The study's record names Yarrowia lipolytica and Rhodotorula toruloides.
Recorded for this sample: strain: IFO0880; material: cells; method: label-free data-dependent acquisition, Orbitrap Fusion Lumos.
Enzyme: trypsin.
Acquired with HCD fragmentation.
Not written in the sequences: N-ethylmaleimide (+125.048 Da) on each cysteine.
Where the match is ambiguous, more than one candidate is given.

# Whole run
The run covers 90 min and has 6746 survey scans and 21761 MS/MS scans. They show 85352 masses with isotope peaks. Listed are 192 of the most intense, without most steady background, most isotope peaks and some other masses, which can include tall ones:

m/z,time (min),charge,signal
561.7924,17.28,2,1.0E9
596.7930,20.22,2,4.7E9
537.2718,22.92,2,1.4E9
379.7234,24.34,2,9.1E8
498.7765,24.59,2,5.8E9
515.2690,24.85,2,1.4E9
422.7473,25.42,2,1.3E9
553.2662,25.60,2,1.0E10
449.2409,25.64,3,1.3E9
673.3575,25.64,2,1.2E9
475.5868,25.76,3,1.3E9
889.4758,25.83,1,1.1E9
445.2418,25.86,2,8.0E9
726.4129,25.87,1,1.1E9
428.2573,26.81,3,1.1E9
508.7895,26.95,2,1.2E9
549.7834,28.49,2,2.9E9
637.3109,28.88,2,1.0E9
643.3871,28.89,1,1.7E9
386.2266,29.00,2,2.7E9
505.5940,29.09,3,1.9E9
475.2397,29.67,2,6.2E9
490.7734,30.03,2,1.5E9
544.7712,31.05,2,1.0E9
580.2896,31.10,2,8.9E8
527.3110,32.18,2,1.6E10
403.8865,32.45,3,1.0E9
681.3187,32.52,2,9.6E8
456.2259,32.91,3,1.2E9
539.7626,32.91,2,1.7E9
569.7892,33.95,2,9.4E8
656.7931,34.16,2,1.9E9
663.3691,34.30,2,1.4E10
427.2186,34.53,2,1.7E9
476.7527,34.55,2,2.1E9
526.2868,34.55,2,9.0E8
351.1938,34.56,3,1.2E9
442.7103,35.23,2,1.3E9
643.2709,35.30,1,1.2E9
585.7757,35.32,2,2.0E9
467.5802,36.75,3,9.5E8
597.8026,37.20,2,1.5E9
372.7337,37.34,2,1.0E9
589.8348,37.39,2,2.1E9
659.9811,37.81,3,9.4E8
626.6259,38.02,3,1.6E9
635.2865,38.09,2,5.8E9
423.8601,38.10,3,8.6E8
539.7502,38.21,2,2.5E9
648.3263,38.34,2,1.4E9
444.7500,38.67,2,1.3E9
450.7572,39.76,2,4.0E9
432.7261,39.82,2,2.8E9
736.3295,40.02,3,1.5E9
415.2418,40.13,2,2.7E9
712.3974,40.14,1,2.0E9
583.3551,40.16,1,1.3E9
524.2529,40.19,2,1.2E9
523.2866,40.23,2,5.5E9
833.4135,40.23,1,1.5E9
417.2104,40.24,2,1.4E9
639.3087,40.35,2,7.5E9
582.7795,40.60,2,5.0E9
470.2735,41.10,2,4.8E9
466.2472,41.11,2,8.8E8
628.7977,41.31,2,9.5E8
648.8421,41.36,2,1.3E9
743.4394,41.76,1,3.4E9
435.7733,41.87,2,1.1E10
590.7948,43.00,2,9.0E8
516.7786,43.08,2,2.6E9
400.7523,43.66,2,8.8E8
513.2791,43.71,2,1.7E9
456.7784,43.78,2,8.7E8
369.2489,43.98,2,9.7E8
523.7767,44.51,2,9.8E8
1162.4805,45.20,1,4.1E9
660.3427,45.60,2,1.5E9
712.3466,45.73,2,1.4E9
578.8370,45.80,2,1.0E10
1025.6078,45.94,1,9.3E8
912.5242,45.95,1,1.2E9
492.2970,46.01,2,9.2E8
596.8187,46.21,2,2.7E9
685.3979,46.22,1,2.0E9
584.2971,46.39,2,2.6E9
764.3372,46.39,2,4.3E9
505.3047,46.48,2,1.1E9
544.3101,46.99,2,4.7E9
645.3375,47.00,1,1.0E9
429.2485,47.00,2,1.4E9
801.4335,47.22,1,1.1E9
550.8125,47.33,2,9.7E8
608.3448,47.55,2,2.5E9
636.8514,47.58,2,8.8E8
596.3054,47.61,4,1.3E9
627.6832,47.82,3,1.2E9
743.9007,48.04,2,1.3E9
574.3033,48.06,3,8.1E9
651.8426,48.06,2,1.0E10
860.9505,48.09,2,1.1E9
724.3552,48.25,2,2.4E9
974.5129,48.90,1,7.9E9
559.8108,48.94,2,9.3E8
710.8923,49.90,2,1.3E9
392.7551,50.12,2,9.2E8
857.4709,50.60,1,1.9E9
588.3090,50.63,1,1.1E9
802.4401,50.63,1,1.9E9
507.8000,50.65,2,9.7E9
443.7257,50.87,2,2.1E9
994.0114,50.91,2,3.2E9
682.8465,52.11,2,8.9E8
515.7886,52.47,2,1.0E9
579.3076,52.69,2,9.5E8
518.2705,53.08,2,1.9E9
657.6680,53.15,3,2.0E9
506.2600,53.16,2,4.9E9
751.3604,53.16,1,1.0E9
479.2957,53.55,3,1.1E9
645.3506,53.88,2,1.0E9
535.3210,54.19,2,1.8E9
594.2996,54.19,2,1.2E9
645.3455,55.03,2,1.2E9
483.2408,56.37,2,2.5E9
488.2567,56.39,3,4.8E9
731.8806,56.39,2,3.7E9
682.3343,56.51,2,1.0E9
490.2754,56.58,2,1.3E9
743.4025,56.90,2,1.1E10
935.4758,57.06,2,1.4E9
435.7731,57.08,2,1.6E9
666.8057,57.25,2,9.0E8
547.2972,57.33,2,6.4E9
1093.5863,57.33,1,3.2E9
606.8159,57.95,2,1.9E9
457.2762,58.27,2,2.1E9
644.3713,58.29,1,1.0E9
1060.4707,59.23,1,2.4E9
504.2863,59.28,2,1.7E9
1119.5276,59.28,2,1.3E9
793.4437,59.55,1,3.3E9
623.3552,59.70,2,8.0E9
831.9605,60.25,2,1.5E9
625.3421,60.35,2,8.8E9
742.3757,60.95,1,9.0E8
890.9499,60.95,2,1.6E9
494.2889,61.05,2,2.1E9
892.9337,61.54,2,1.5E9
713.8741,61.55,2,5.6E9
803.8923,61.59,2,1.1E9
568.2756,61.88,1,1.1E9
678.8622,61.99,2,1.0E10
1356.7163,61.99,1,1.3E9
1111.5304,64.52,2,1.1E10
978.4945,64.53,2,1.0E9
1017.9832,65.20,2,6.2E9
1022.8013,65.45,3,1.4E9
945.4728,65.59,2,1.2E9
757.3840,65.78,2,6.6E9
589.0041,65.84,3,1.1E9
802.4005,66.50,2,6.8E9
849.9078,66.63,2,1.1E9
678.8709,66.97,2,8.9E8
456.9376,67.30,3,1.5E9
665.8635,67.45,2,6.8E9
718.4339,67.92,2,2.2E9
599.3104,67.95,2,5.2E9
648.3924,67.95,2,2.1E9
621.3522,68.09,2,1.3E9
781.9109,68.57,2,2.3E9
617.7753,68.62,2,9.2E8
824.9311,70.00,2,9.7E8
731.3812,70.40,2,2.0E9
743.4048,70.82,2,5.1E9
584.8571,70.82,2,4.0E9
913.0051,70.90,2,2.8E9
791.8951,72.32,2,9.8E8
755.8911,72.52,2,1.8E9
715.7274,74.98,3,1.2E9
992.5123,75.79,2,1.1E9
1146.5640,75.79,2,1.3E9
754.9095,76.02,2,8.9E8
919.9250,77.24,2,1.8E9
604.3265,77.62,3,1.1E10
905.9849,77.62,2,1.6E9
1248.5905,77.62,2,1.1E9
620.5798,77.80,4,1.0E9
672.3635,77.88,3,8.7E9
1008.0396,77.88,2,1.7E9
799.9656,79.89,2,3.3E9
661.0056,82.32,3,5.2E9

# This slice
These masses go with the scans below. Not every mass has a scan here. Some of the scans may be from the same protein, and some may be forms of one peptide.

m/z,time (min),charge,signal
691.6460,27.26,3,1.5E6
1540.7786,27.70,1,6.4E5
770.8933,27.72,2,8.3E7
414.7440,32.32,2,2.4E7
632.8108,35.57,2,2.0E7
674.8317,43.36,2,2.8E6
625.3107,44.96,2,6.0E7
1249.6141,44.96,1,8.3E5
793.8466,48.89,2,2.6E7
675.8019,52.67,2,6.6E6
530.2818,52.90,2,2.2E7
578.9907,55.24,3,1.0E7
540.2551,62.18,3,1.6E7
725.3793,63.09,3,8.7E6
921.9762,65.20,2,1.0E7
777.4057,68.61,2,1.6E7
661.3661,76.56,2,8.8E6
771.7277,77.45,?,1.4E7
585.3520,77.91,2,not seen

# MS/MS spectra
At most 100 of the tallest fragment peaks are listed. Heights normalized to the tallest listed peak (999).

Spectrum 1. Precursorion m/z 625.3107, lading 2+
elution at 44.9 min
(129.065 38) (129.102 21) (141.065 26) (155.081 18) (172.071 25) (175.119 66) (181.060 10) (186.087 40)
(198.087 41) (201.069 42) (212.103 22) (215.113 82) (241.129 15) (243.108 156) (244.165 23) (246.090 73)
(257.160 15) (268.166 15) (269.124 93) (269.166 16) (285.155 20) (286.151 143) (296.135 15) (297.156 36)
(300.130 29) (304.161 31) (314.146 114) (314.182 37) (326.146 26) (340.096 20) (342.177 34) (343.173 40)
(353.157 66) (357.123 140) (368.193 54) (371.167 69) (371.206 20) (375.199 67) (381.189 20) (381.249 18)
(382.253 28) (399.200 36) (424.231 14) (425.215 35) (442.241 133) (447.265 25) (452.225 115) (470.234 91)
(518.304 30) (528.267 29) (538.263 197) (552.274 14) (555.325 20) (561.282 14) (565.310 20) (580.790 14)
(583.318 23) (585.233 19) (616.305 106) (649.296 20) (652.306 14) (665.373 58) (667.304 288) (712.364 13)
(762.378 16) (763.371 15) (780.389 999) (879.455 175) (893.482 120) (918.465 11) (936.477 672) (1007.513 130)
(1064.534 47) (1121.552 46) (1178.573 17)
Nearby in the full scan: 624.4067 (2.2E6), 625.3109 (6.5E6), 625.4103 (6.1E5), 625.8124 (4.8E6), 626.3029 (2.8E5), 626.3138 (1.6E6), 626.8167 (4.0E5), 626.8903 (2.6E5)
Candidates: {"AGGGAGVLEYAER": "near certain"}
Ion assignments: 780.39 is y6; 936.48 is y8; 667.30 is y5; 538.26 is y4; 879.46 is y7; 243.11 is b4; 286.15 is y2-H2O; 442.24 is a7; 1007.51 is y9; 452.23 is b7-H2O; 314.15 is b5; 616.31 is prec-H2O^2; 470.23 is b7; 215.11 is a4; 371.17 is b6; 375.20 is y3; 353.16 is b6-H2O; 175.12 is y1; 1064.53 is y10; 1121.55 is y11; 186.09 is b3; 343.17 is a6; 129.07 is b2; 304.16 is y2; 172.07 is internal GGG; 583.32 is b8; 285.16 is internal GAGV; 565.31 is b8-H2O; 649.30 is y5-H2O; 555.33 is a8; 1178.57 is y12; 762.38 is y6-H2O; 296.14 is b5-H2O; 552.27 is y11-H2O^2; 580.79 is y12-H2O^2; 561.28 is y11^2; 712.36 is b9; 918.47 is y8-H2O

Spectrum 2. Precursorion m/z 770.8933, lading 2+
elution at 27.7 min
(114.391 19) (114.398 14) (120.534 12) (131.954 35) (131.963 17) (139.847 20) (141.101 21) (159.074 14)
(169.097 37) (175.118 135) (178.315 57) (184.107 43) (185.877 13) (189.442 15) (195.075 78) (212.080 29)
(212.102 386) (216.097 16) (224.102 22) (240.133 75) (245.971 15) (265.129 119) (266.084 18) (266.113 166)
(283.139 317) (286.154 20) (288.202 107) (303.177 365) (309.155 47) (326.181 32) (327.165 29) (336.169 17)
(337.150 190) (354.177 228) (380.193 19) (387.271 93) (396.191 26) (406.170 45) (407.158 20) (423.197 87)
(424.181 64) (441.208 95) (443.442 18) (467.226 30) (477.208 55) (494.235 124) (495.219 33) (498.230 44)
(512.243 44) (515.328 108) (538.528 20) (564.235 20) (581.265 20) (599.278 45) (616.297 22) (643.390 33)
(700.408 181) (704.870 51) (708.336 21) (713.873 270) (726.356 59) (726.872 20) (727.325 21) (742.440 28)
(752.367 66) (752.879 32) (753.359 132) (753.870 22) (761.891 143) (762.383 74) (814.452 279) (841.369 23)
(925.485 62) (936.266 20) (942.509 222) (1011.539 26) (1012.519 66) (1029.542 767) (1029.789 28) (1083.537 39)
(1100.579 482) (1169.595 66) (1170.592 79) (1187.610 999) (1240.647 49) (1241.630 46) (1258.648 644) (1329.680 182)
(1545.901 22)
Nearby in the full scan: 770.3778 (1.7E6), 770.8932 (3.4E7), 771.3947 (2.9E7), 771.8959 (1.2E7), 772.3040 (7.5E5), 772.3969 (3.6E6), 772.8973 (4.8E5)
Candidates: {"NPAASASQNGQGAVLR": "near certain"}
Ion assignments: 1187.61 is y12; 1029.54 is y10; 1258.65 is y13; 1100.58 is y11; 212.10 is b2; 283.14 is b3; 814.45 is y8; 713.87 is y15^2; 354.18 is b4; 942.51 is y9; 337.15 is b4-NH3; 1329.68 is y14; 700.41 is y7; 266.11 is b3-NH3; 761.89 is prec-H2O^2; 175.12 is y1; 494.24 is b6-H2O; 265.13 is b3-H2O; 515.33 is y5; 288.20 is y2; 441.21 is b5; 387.27 is y3; 423.20 is b5-H2O; 1170.59 is y12-NH3; 195.08 is b2-NH3; 240.13 is internal PAA; 762.38 is prec-NH3^2; 1012.52 is y10-NH3; 1169.60 is y12-H2O; 424.18 is b5-NH3; 925.49 is y9-NH3; 704.87 is y15-H2O^2; 1240.65 is y13-H2O; 1241.63 is y13-NH3; 599.28 is b7; 512.24 is b6; 184.11 is a2; 169.10 is internal PA; 643.39 is y6; 495.22 is b6-NH3; 326.18 is a4; 327.17 is internal PAAS; 1011.54 is y10-H2O; 141.10 is internal PA-CO; 581.27 is b7-H2O; 336.17 is b4-H2O; 216.10 is internal SQ

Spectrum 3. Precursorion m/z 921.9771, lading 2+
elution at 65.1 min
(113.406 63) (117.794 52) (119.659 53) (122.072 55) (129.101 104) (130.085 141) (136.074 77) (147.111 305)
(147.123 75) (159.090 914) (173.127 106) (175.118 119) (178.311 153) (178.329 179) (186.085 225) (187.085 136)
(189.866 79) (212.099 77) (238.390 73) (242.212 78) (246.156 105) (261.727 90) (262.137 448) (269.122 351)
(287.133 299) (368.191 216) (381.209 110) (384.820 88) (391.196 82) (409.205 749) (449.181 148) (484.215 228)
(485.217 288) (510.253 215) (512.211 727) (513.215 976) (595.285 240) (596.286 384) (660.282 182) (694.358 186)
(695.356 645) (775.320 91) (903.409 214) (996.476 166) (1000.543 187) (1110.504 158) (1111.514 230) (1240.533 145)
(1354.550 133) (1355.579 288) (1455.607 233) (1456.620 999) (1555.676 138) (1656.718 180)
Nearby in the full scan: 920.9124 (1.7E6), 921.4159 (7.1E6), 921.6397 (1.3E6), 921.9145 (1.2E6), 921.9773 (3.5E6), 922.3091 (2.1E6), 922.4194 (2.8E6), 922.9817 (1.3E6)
Candidates: unassigned

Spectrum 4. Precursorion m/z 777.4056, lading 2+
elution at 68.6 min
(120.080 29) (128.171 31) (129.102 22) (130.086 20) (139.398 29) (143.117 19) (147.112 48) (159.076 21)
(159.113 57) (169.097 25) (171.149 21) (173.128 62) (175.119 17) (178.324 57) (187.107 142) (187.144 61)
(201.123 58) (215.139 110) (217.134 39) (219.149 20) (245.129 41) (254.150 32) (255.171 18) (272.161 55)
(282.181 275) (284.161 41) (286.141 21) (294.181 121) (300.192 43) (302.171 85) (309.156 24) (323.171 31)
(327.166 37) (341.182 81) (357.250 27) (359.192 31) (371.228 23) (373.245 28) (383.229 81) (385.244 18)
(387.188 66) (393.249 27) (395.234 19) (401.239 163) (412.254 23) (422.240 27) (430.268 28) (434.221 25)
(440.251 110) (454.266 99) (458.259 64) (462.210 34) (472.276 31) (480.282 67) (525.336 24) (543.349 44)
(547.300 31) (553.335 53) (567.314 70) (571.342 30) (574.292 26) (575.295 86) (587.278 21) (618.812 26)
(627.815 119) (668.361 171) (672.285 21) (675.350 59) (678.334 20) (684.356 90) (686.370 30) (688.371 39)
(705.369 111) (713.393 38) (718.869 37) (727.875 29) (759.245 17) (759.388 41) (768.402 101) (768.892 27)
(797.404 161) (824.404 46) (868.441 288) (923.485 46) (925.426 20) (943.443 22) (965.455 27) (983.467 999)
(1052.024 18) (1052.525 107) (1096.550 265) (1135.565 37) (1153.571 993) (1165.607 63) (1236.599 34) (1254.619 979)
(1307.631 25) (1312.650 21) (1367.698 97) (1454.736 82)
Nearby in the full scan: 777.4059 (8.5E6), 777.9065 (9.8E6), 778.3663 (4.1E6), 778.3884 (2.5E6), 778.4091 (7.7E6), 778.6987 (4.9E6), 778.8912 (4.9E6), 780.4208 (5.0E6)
Candidates: {"VSITGIDAETSSVFK": "near certain"}
Ion assignments: 983.47 is y9; 1153.57 is y11; 1254.62 is y12; 868.44 is y8; 282.18 is b3-H2O; 1096.55 is y10; 668.36 is y6; 401.24 is b4; 797.40 is y7; 187.11 is b2; 294.18 is y2; 627.82 is y12^2; 215.14 is internal IT; 440.25 is b5-H2O; 768.40 is prec-H2O^2; 1367.70 is y13; 684.36 is y13^2; 302.17 is internal SIT; 1454.74 is y14; 383.23 is b4-H2O; 567.31 is y5; 480.28 is y4; 387.19 is internal TGID; 458.26 is b5; 173.13 is internal SI-CO; 187.14 is internal IT-CO; 675.35 is y13-H2O^2; 201.12 is internal SI; 159.11 is a2; 272.16 is internal ITG; 553.34 is b6-H2O; 147.11 is y1; 543.35 is a6; 300.19 is b3; 284.16 is internal SIT-H2O; 1135.57 is y11-H2O; 718.87 is y14-H2O^2; 1236.60 is y12-H2O; 254.15 is internal ITG-H2O; 359.19 is internal SITG; 686.37 is b7; 571.34 is b6; 727.88 is y14^2; 120.08 is Imm-F; 430.27 is a5; 373.25 is a4; 965.46 is y9-H2O; 768.89 is prec-NH3^2; 393.25 is y3; 618.81 is y12-H2O^2; 169.10 is b2-H2O; 129.10 is y1-H2O; 159.08 is internal TG; 286.14 is internal GID; 130.09 is y1-NH3; 385.24 is internal ITGI

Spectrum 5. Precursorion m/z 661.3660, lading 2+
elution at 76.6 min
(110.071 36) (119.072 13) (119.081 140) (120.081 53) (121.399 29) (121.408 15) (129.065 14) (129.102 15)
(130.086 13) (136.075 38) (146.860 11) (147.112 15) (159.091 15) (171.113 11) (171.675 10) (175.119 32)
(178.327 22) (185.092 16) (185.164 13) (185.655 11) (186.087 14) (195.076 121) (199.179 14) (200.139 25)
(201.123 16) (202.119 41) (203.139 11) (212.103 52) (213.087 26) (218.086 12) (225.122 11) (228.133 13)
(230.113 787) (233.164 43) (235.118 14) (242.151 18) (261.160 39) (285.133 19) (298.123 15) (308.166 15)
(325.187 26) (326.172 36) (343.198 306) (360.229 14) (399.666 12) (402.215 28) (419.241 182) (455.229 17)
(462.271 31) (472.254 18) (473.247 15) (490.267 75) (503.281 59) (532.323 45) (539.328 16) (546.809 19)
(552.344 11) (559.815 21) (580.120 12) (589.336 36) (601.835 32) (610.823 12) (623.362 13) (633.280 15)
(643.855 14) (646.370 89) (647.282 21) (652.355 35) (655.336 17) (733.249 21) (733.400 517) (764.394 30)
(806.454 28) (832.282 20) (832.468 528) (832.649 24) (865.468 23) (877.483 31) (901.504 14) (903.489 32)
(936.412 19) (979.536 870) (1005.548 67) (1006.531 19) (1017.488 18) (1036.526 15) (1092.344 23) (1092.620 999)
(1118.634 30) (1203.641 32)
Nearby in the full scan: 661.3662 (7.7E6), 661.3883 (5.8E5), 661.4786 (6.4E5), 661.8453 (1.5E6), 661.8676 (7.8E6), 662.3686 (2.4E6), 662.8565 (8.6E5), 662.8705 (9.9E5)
Candidates: {"TQLFVSNLPFR": "near certain"}
Ion assignments: 1092.62 is y9; 979.54 is y8; 230.11 is b2; 832.47 is y7; 733.40 is y6; 343.20 is b3; 419.24 is y3; 646.37 is y5; 490.27 is b4; 120.08 is Imm-F; 212.10 is b2-H2O; 532.32 is y4; 233.16 is internal LF-CO; 202.12 is a2; 261.16 is internal LF; 326.17 is b3-NH3; 589.34 is b5; 652.36 is prec-H2O^2; 903.49 is b8; 175.12 is y1; 601.84 is y10-H2O^2; 1203.64 is y10-NH3; 462.27 is a4; 402.22 is y3-NH3; 213.09 is b2-NH3; 325.19 is b3-H2O; 200.14 is internal NL-CO; 546.81 is y9^2; 242.15 is internal QL; 472.25 is b4-H2O; 360.23 is internal LFV; 228.13 is internal NL

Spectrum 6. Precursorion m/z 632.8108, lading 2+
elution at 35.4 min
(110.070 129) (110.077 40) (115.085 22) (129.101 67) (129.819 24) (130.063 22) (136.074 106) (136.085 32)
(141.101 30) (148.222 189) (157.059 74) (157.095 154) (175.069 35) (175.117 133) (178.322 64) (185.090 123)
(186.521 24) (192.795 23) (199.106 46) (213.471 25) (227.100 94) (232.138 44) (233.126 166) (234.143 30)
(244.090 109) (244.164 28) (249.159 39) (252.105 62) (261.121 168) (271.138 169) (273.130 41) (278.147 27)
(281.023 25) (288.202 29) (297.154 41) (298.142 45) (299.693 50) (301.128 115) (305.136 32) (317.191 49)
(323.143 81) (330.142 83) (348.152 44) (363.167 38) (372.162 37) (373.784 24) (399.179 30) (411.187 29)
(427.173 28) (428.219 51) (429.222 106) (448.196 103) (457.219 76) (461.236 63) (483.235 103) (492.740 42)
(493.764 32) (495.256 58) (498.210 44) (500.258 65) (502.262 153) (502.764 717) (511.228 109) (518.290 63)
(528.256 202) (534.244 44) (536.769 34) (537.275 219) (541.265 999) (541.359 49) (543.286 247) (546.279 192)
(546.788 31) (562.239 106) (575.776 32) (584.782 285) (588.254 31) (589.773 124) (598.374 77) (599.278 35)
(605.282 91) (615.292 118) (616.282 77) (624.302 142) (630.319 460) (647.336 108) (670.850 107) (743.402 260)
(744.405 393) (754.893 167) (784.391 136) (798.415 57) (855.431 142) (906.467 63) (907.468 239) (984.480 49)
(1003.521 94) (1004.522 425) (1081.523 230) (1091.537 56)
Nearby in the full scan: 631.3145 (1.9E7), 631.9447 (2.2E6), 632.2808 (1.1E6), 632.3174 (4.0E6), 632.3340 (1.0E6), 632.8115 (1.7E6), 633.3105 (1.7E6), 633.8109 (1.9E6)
Candidates: {"SSSPYLSPEAAR": "near certain"}
Ion assignments: 630.32 is y6; 743.40 is y7; 543.29 is y5; 537.28 is y10-NH3^2; 502.26 is y9^2; 624.30 is prec-NH3^2; 175.12 is y1; 244.09 is b3-H2O; 136.07 is Imm-Y; 1003.52 is y9; 330.14 is internal SPY-H2O; 157.06 is b2-H2O; 906.47 is y8; 461.24 is internal SPYL; 428.22 is y4-H2O; 317.19 is y3; 348.15 is internal SPY; 175.07 is b2; 536.77 is y10-H2O^2

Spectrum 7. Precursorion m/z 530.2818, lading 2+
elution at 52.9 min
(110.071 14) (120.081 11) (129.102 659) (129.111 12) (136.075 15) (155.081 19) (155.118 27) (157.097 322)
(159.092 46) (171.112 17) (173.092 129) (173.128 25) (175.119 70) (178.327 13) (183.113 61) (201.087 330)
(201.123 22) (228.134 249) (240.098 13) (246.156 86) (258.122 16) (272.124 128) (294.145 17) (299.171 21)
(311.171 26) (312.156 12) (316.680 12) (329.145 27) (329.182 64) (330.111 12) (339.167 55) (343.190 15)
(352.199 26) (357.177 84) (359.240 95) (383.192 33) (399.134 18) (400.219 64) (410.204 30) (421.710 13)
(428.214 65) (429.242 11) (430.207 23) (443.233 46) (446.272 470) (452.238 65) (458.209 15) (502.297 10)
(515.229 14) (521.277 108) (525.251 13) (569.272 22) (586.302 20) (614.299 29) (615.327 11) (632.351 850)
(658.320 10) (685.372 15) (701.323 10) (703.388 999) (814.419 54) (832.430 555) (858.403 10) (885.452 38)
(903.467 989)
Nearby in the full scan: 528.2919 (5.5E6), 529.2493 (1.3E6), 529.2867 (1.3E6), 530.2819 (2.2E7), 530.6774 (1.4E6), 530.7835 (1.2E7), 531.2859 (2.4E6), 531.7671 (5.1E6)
Candidates: {"GVAEAWSLAR": "near certain"}
Ion assignments: 703.39 is y6; 903.47 is y8; 632.35 is y5; 129.10 is a2; 832.43 is y7; 446.27 is y4; 201.09 is internal AE; 157.10 is b2; 228.13 is b3; 173.09 is internal AE-CO; 272.12 is internal AEA; 521.28 is prec-H2O^2; 359.24 is y3; 246.16 is y2; 357.18 is b4; 175.12 is y1; 452.24 is y8^2; 428.21 is b5; 329.18 is a4; 400.22 is a5; 183.11 is internal SL-H2O; 339.17 is b4-H2O; 159.09 is Imm-W; 443.23 is y8-H2O^2; 885.45 is b9; 410.20 is b5-H2O; 614.30 is b6; 352.20 is y6^2; 173.13 is internal SL-CO; 201.12 is internal SL; 586.30 is a6; 171.11 is internal VA; 258.12 is internal AW; 343.19 is y6-H2O^2; 685.37 is y6-H2O; 316.68 is y5^2; 429.24 is y4-NH3; 615.33 is y5-NH3; 701.32 is b7

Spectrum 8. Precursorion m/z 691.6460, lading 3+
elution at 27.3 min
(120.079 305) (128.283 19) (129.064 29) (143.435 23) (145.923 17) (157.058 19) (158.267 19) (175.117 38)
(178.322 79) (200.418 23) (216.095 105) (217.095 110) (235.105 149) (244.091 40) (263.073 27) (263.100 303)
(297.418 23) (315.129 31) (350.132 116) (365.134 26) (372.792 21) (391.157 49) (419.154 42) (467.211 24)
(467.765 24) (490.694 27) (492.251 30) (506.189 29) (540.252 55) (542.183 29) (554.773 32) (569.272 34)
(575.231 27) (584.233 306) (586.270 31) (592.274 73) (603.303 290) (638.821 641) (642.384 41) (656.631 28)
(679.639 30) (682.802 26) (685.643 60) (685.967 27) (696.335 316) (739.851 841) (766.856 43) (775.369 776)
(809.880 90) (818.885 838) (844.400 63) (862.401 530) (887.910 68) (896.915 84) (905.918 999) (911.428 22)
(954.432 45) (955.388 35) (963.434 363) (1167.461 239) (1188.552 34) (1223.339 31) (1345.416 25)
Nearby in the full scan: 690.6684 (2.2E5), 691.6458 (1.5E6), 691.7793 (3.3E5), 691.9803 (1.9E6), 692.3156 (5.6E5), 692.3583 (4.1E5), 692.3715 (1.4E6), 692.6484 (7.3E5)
Candidates: {"FDSSSASDAPTTNSGRGPYR": "near certain"}
Ion assignments: 905.92 is y18^2; 739.85 is y14^2; 818.89 is y16^2; 775.37 is y15^2; 638.82 is y12^2; 862.40 is y17^2; 963.43 is y19^2; 696.34 is y13^2; 120.08 is Imm-F; 263.10 is b2; 603.30 is y11^2; 235.11 is a2; 350.13 is b3; 216.10 is internal TN; 809.88 is y16-H2O^2; 896.92 is y18-H2O^2; 685.64 is prec-H2O^3; 954.43 is y19-H2O^2; 766.86 is y15-NH3^2; 419.15 is b4-H2O; 175.12 is y1; 554.77 is y10^2; 492.25 is y4; 506.19 is b5-H2O; 685.97 is prec-NH3^3

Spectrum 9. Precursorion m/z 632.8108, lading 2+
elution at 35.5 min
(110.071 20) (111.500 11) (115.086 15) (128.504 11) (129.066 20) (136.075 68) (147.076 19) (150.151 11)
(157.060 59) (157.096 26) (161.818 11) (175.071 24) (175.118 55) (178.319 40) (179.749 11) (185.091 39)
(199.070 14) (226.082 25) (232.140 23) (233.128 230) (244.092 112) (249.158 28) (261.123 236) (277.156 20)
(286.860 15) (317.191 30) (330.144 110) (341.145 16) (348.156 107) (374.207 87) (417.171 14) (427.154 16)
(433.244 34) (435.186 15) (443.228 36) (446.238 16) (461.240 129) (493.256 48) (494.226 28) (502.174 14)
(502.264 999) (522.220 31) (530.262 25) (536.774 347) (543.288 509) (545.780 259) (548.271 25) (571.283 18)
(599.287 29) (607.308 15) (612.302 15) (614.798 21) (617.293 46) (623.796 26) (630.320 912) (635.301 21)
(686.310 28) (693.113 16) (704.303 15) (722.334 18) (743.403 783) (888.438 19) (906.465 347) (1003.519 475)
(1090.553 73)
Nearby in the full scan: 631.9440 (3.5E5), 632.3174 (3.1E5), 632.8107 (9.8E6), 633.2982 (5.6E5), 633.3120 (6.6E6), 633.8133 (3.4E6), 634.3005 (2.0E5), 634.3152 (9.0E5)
Same precursor as scan 6 and at about the same time. Recurring here: scan 6's y1, y3, y5, y6, y7, y8, y9 and y9^2.
Candidates: {"SSSPYLSPEAAR": "near certain"}
Ion assignments: 502.26 is y9^2; 630.32 is y6; 743.40 is y7; 543.29 is y5; 1003.52 is y9; 906.47 is y8; 536.77 is y10-H2O^2; 545.78 is y10^2; 261.12 is internal PY; 233.13 is internal PY-CO; 461.24 is internal SPYL; 244.09 is b3-H2O; 330.14 is internal SPY-H2O; 348.16 is internal SPY; 374.21 is internal PYL; 1090.55 is y10; 136.08 is Imm-Y; 157.06 is b2-H2O; 175.12 is y1; 493.26 is y9-H2O^2; 617.29 is b6-H2O; 185.09 is internal SP; 522.22 is b5; 317.19 is y3; 249.16 is internal YL-CO; 494.23 is a5; 157.10 is internal SP-CO; 175.07 is b2; 635.30 is b6; 277.16 is internal YL; 147.08 is a2; 722.33 is b7; 446.24 is y4; 341.15 is b4-H2O; 435.19 is internal SSPY; 607.31 is a6

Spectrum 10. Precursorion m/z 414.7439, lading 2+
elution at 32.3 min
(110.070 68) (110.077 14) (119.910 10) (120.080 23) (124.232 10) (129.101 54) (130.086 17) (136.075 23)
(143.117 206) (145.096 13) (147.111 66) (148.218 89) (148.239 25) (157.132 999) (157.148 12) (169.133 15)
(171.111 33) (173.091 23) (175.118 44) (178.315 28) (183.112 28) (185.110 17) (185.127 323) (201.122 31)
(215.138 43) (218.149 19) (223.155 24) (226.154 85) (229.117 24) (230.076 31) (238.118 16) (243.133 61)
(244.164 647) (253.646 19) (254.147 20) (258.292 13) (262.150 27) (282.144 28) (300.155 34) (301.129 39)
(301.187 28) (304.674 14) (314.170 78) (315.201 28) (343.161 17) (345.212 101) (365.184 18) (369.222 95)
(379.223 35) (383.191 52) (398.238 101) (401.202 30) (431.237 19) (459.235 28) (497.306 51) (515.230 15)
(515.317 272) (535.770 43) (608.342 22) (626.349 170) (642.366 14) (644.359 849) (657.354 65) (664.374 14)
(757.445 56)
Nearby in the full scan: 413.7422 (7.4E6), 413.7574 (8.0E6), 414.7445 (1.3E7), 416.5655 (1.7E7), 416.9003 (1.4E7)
Candidates: {"ALEVATPK": "near certain"}
Ion assignments: 157.13 is a2; 644.36 is y6; 244.16 is y2; 185.13 is b2; 515.32 is y5; 143.12 is internal VA-CO; 626.35 is y6-H2O; 398.24 is y4-H2O; 345.21 is y3; 226.15 is y2-H2O; 314.17 is b3; 147.11 is y1; 243.13 is internal LE; 757.45 is y7; 129.10 is y1-H2O; 497.31 is y5-H2O; 215.14 is internal LE-CO; 379.22 is y7^2; 300.16 is internal EVA; 171.11 is internal VA; 201.12 is internal EV-CO; 401.20 is internal EVAT; 282.14 is internal EVA-H2O; 229.12 is internal EV; 173.09 is internal AT; 130.09 is y1-NH3; 145.10 is internal AT-CO

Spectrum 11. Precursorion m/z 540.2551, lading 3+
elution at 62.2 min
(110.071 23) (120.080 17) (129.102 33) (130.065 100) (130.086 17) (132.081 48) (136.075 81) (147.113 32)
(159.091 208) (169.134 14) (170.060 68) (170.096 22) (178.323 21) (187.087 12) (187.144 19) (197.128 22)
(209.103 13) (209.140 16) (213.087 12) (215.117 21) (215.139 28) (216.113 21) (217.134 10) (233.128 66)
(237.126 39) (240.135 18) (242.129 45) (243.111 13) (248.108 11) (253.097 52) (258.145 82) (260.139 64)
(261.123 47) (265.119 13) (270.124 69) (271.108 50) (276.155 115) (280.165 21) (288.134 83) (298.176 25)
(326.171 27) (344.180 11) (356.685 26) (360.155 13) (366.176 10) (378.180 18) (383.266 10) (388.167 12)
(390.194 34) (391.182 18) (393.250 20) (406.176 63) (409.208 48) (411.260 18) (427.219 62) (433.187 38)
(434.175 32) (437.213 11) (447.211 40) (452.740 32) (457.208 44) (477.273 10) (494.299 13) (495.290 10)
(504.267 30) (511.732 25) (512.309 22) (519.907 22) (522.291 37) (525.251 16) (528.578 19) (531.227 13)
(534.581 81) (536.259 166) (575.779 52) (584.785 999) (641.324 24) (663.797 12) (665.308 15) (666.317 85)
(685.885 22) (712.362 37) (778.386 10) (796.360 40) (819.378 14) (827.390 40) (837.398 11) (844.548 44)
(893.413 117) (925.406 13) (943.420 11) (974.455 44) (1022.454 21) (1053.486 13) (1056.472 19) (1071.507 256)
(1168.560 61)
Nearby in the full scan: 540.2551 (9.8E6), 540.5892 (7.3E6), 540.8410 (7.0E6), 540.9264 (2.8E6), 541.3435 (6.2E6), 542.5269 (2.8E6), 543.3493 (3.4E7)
Candidates: {"WTYPPFDAHLDEK": "near certain"}
Ion assignments: 584.79 is y10^2; 1071.51 is y9; 159.09 is Imm-W; 536.26 is y9^2; 276.16 is y2; 666.32 is y11^2; 288.13 is b2; 258.15 is y2-H2O; 136.08 is Imm-Y; 534.58 is prec-NH3^3; 270.12 is b2-H2O; 233.13 is internal YP-CO; 260.14 is a2; 1168.56 is y10; 575.78 is y10-H2O^2; 261.12 is internal YP; 457.21 is internal PPFD; 974.46 is y8; 827.39 is y7; 237.13 is internal TY-CO; 433.19 is b3-H2O; 712.36 is y6; 390.19 is y10^3; 129.10 is y1-H2O; 147.11 is y1; 504.27 is y4; 356.69 is y6^2; 641.32 is y5; 110.07 is Imm-H; 391.18 is y3; 130.09 is y1-NH3; 120.08 is Imm-F; 665.31 is internal PPFDAH; 209.10 is internal AH; 265.12 is internal TY; 360.16 is internal PFD; 187.09 is y3-H2O^2; 437.21 is internal DAHL; 366.18 is internal HLD

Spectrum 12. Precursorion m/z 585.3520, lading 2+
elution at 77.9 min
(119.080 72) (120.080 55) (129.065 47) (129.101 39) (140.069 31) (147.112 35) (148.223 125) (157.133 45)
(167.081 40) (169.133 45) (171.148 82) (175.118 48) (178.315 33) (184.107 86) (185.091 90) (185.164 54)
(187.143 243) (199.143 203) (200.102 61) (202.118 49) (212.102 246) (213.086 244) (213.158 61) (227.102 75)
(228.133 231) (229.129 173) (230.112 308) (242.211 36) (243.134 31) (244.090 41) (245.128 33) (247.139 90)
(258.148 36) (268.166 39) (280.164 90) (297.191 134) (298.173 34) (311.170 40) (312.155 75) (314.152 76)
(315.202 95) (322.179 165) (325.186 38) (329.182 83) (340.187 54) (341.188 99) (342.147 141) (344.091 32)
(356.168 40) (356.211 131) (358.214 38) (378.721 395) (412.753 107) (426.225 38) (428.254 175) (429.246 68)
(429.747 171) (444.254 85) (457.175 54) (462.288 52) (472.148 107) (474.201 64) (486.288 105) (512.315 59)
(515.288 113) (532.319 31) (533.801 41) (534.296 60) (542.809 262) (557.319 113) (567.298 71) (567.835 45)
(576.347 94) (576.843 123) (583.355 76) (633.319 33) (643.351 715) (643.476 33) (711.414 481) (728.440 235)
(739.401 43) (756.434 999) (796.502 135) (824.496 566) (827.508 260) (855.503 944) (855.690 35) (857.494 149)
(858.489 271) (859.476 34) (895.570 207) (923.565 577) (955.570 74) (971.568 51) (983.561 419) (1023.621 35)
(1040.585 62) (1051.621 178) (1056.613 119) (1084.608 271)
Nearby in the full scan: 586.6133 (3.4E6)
Candidates: no reliable match

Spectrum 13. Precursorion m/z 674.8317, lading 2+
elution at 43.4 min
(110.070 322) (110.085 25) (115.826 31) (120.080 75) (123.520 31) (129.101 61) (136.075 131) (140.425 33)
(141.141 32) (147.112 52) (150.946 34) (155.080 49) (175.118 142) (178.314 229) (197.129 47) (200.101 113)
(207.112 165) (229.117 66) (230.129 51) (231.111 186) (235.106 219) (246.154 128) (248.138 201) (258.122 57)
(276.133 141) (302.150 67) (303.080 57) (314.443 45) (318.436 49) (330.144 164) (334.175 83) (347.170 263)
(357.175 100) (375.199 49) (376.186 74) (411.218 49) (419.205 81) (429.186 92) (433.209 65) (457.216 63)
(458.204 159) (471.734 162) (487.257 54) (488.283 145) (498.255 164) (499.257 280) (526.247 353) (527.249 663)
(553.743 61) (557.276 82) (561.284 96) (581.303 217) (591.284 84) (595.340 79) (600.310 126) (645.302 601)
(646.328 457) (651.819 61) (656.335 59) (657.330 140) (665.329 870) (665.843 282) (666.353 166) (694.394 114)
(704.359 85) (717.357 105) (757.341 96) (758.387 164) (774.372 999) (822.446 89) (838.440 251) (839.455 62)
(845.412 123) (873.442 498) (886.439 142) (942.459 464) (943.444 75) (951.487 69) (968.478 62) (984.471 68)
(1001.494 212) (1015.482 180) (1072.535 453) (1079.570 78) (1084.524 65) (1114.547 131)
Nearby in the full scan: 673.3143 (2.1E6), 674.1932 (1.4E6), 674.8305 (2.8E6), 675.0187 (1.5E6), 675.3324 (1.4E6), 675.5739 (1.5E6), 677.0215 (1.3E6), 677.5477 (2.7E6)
Candidates: {"AYVEQLPEPM[Oxidation]R": "near certain"}
Ion assignments: 645.30 is y5; 235.11 is b2; 581.30 is y5-CH4SO; 1015.48 is y8; 207.11 is a2; 758.39 is y6; 886.44 is y7; 175.12 is y1; 136.08 is Imm-Y; 1114.55 is y9; 822.45 is y7-CH4SO; 704.36 is b6; 591.28 is b5; 334.18 is b3; 419.21 is y3; 951.49 is y8-CH4SO

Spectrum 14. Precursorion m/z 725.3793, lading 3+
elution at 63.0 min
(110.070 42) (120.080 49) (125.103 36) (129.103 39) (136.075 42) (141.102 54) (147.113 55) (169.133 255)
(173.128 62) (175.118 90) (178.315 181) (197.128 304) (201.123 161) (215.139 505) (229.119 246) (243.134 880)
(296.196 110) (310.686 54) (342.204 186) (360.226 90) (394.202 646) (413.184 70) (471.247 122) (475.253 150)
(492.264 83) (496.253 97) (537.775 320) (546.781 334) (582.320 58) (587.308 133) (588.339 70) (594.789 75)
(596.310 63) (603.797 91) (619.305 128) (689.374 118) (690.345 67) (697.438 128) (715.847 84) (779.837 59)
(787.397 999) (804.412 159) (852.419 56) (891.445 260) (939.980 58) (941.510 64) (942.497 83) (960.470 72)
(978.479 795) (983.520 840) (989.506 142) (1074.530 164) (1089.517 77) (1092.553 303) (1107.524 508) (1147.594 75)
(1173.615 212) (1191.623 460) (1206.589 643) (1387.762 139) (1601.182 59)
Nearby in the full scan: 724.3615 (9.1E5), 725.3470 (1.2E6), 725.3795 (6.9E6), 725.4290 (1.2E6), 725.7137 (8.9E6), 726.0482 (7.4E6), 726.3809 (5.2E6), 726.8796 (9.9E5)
Candidates: {"PVVLMAHQDTVPVPAVTEDR": "very likely"}
Ion assignments: 787.40 is y7; 983.52 is y9; 394.20 is y7^2; 1191.62 is b11; 546.78 is b10^2; 537.78 is b10-H2O^2; 197.13 is b2; 1092.55 is b10; 169.13 is a2; 1173.62 is b11-H2O; 1074.53 is b10-H2O; 201.12 is internal TV; 989.51 is y18^2; 1387.76 is b13; 587.31 is b11-H2O^2; 619.31 is y5; 296.20 is b3; 496.25 is b9^2; 175.12 is y1; 492.26 is y9^2; 690.35 is y6; 596.31 is b11^2; 173.13 is internal TV-CO; 939.98 is y17^2; 110.07 is Imm-H

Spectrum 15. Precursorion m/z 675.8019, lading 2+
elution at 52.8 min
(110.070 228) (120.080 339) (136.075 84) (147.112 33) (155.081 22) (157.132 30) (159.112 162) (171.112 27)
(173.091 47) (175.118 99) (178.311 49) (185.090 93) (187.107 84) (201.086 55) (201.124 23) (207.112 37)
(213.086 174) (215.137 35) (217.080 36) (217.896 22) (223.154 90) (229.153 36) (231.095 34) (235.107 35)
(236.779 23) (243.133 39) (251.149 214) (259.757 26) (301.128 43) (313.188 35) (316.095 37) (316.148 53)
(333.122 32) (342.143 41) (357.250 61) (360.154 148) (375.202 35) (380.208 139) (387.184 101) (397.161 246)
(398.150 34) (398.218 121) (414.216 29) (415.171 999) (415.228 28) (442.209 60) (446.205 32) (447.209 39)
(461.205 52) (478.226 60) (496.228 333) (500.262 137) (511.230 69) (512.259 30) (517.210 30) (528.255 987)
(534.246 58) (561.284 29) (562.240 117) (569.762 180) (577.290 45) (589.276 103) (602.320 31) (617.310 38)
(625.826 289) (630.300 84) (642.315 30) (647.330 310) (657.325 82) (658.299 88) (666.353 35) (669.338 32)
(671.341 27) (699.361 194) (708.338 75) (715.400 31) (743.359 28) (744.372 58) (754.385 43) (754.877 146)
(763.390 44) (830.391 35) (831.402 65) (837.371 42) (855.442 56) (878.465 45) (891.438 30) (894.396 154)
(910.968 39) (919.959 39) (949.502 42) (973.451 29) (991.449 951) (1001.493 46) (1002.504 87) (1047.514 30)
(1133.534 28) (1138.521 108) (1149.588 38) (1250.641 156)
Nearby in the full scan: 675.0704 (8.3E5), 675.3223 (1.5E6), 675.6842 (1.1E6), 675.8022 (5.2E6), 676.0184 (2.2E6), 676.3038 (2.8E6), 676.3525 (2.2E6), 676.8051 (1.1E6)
Candidates: {"DPFPGEMVSTDR": "near certain"}
Ion assignments: 991.45 is y9; 120.08 is Imm-F; 496.23 is y9^2; 569.76 is y10^2; 213.09 is b2; 894.40 is y8; 360.15 is b3; 1138.52 is y10; 175.12 is y1; 185.09 is a2; 708.34 is y6; 478.23 is y4; 461.21 is y4-NH3; 577.29 is y5; 837.37 is y7; 342.14 is b3-H2O; 973.45 is y9-H2O
Probable co-eluting peptide: SVEAIQFPGQNHASTTPLK/3 at m/z 675.68, with 147.11 is y1; 187.11 is b2; 316.15 is b3; 357.25 is y3; 387.18 is b4; 1250.64 is y12

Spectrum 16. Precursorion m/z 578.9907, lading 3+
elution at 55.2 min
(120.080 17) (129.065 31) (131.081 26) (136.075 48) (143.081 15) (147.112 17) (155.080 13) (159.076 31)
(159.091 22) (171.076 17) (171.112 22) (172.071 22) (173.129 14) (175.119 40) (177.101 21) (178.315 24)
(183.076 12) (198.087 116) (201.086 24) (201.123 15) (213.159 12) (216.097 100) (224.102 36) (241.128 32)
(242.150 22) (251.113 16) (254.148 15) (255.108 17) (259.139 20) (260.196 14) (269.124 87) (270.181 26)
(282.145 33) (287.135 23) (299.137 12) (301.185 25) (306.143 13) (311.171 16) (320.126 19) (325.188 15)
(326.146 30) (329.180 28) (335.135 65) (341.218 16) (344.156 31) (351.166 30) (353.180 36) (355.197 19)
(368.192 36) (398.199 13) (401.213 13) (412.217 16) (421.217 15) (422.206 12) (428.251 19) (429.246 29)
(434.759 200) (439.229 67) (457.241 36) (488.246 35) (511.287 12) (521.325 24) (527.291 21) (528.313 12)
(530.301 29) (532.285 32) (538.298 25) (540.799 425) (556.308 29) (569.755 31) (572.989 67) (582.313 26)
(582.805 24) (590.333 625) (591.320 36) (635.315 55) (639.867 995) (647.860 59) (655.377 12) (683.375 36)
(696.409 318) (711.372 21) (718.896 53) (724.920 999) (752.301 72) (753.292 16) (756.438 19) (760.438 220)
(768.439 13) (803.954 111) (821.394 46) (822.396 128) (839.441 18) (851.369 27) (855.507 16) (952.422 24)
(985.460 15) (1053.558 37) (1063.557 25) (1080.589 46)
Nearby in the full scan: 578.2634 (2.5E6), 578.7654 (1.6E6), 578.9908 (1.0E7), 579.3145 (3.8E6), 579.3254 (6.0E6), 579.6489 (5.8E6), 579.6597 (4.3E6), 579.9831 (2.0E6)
Candidates: {"GASAGLVVPDVGVAGGPRR": "near certain"}
Ion assignments: 724.92 is y15^2; 639.87 is y13^2; 590.33 is y12^2; 540.80 is y11^2; 696.41 is y14^2; 760.44 is y16^2; 434.76 is y9^2; 198.09 is b3-H2O; 803.95 is y17^2; 216.10 is b3; 269.12 is b4-H2O; 439.23 is b6-H2O; 572.99 is prec-H2O^3; 1080.59 is y11; 175.12 is y1; 457.24 is b6; 532.29 is y11-NH3^2; 129.07 is b2; 159.08 is internal AS; 344.16 is b5; 326.15 is b5-H2O; 429.25 is a6; 556.31 is b7; 329.18 is internal SAGL; 270.18 is internal GLV; 131.08 is internal AS-CO; 538.30 is b7-H2O; 1063.56 is y11-NH3; 287.14 is b4; 242.15 is internal AGL; 171.11 is internal GL; 259.14 is a4; 341.22 is internal AGLV; 155.08 is internal GP; 655.38 is b8; 213.16 is internal LV; 528.31 is a7

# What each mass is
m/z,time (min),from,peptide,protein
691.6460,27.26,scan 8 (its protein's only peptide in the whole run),FDSSSASDAPTTNSGRGPYR,BY PROTMAP: gi|472584693|gb|EMS22279.1| transmembrane receptor [Rhodosporidium toruloides NP11] gi|647399200|emb|CDR43741.1| RHTO0S08e05138g1_1 [Rhodosporidium toruloides] (A0A0K3CDR3) (rests on one peptide)
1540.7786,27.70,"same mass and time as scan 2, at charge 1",NPAASASQNGQGAVLR,Proteophosphoglycan ppg4 (A0A2T0AFB4)
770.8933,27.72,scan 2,NPAASASQNGQGAVLR,Proteophosphoglycan ppg4 (A0A2T0AFB4)
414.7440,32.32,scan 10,ALEVATPK,Proteophosphoglycan ppg4 (A0A2T0AFB4)
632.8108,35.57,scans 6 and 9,SSSPYLSPEAAR,BY PROTMAP: gi|342319977|gb|EGU11922.1| putative Telomere maintenance protein [Rhodotorula glutinis ATCC 204091] (A0A0K3CJQ7)
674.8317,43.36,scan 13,AYVEQLPEPM[Oxidation]R,tRNA-dihydrouridine(16/17) synthase [NAD(P)(+)] (A0A0K3CI51)
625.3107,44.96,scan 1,AGGGAGVLEYAER,tRNA-dihydrouridine(16/17) synthase [NAD(P)(+)] (A0A0K3CI51)
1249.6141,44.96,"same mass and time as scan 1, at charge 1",AGGGAGVLEYAER,tRNA-dihydrouridine(16/17) synthase [NAD(P)(+)] (A0A0K3CI51)
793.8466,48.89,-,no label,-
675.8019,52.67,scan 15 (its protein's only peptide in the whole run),DPFPGEMVSTDR,Glutaminase GtaA (A0A2T0A0M7) (rests on one peptide)
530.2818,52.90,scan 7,GVAEAWSLAR,Proteophosphoglycan ppg4 (A0A2T0AFB4)
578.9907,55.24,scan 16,GASAGLVVPDVGVAGGPRR,BY PROTMAP: gi|342319977|gb|EGU11922.1| putative Telomere maintenance protein [Rhodotorula glutinis ATCC 204091] (A0A0K3CJQ7)
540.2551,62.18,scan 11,WTYPPFDAHLDEK,FGENESH: predicted gene_3.98 protein (A0A0K3CF28)
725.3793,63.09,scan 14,PVVLMAHQDTVPVPAVTEDR,FGENESH: predicted gene_3.98 protein (A0A0K3CF28)
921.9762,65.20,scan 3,no label,-
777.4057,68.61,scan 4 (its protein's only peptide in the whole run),VSITGIDAETSSVFK,Phosphatidylinositol 3-kinase VPS34 (A0A0K3C710) (rests on one peptide)
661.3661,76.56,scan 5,TQLFVSNLPFR,BY PROTMAP: gi|342319977|gb|EGU11922.1| putative Telomere maintenance protein [Rhodotorula glutinis ATCC 204091] (A0A0K3CJQ7)
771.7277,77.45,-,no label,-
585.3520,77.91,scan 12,no label,-

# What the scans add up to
- Scans 1 and 13: 2 peptides of tRNA-dihydrouridine(16/17) synthase [NAD(P)(+)] (FGENESH: predicted gene_8.13, A0A0K3CI51). These scans cover residues 296-306 and 384-396 of its 638 residues.
- Scans 2, 7 and 10: 3 peptides of Proteophosphoglycan ppg4 (AAT19DRAFT_12117, A0A2T0AFB4). These scans cover residues 205-214 and 416-439 of its 1439 residues.
- Scans 5, 6, 9 and 16: 3 peptides of BY PROTMAP: gi|342319977|gb|EGU11922.1| putative Telomere maintenance protein [Rhodotorula glutinis ATCC 204091] (FGENESH: predicted gene_9.99, A0A0K3CJQ7). These scans cover residues 60-70, 242-253 and 999-1017 of its 1050 residues.
- Scans 11 and 14: 2 peptides of FGENESH: predicted gene_3.98 protein (FGENESH: predicted gene_3.98, A0A0K3CF28). These scans cover residues 727-759 of its 1128 residues.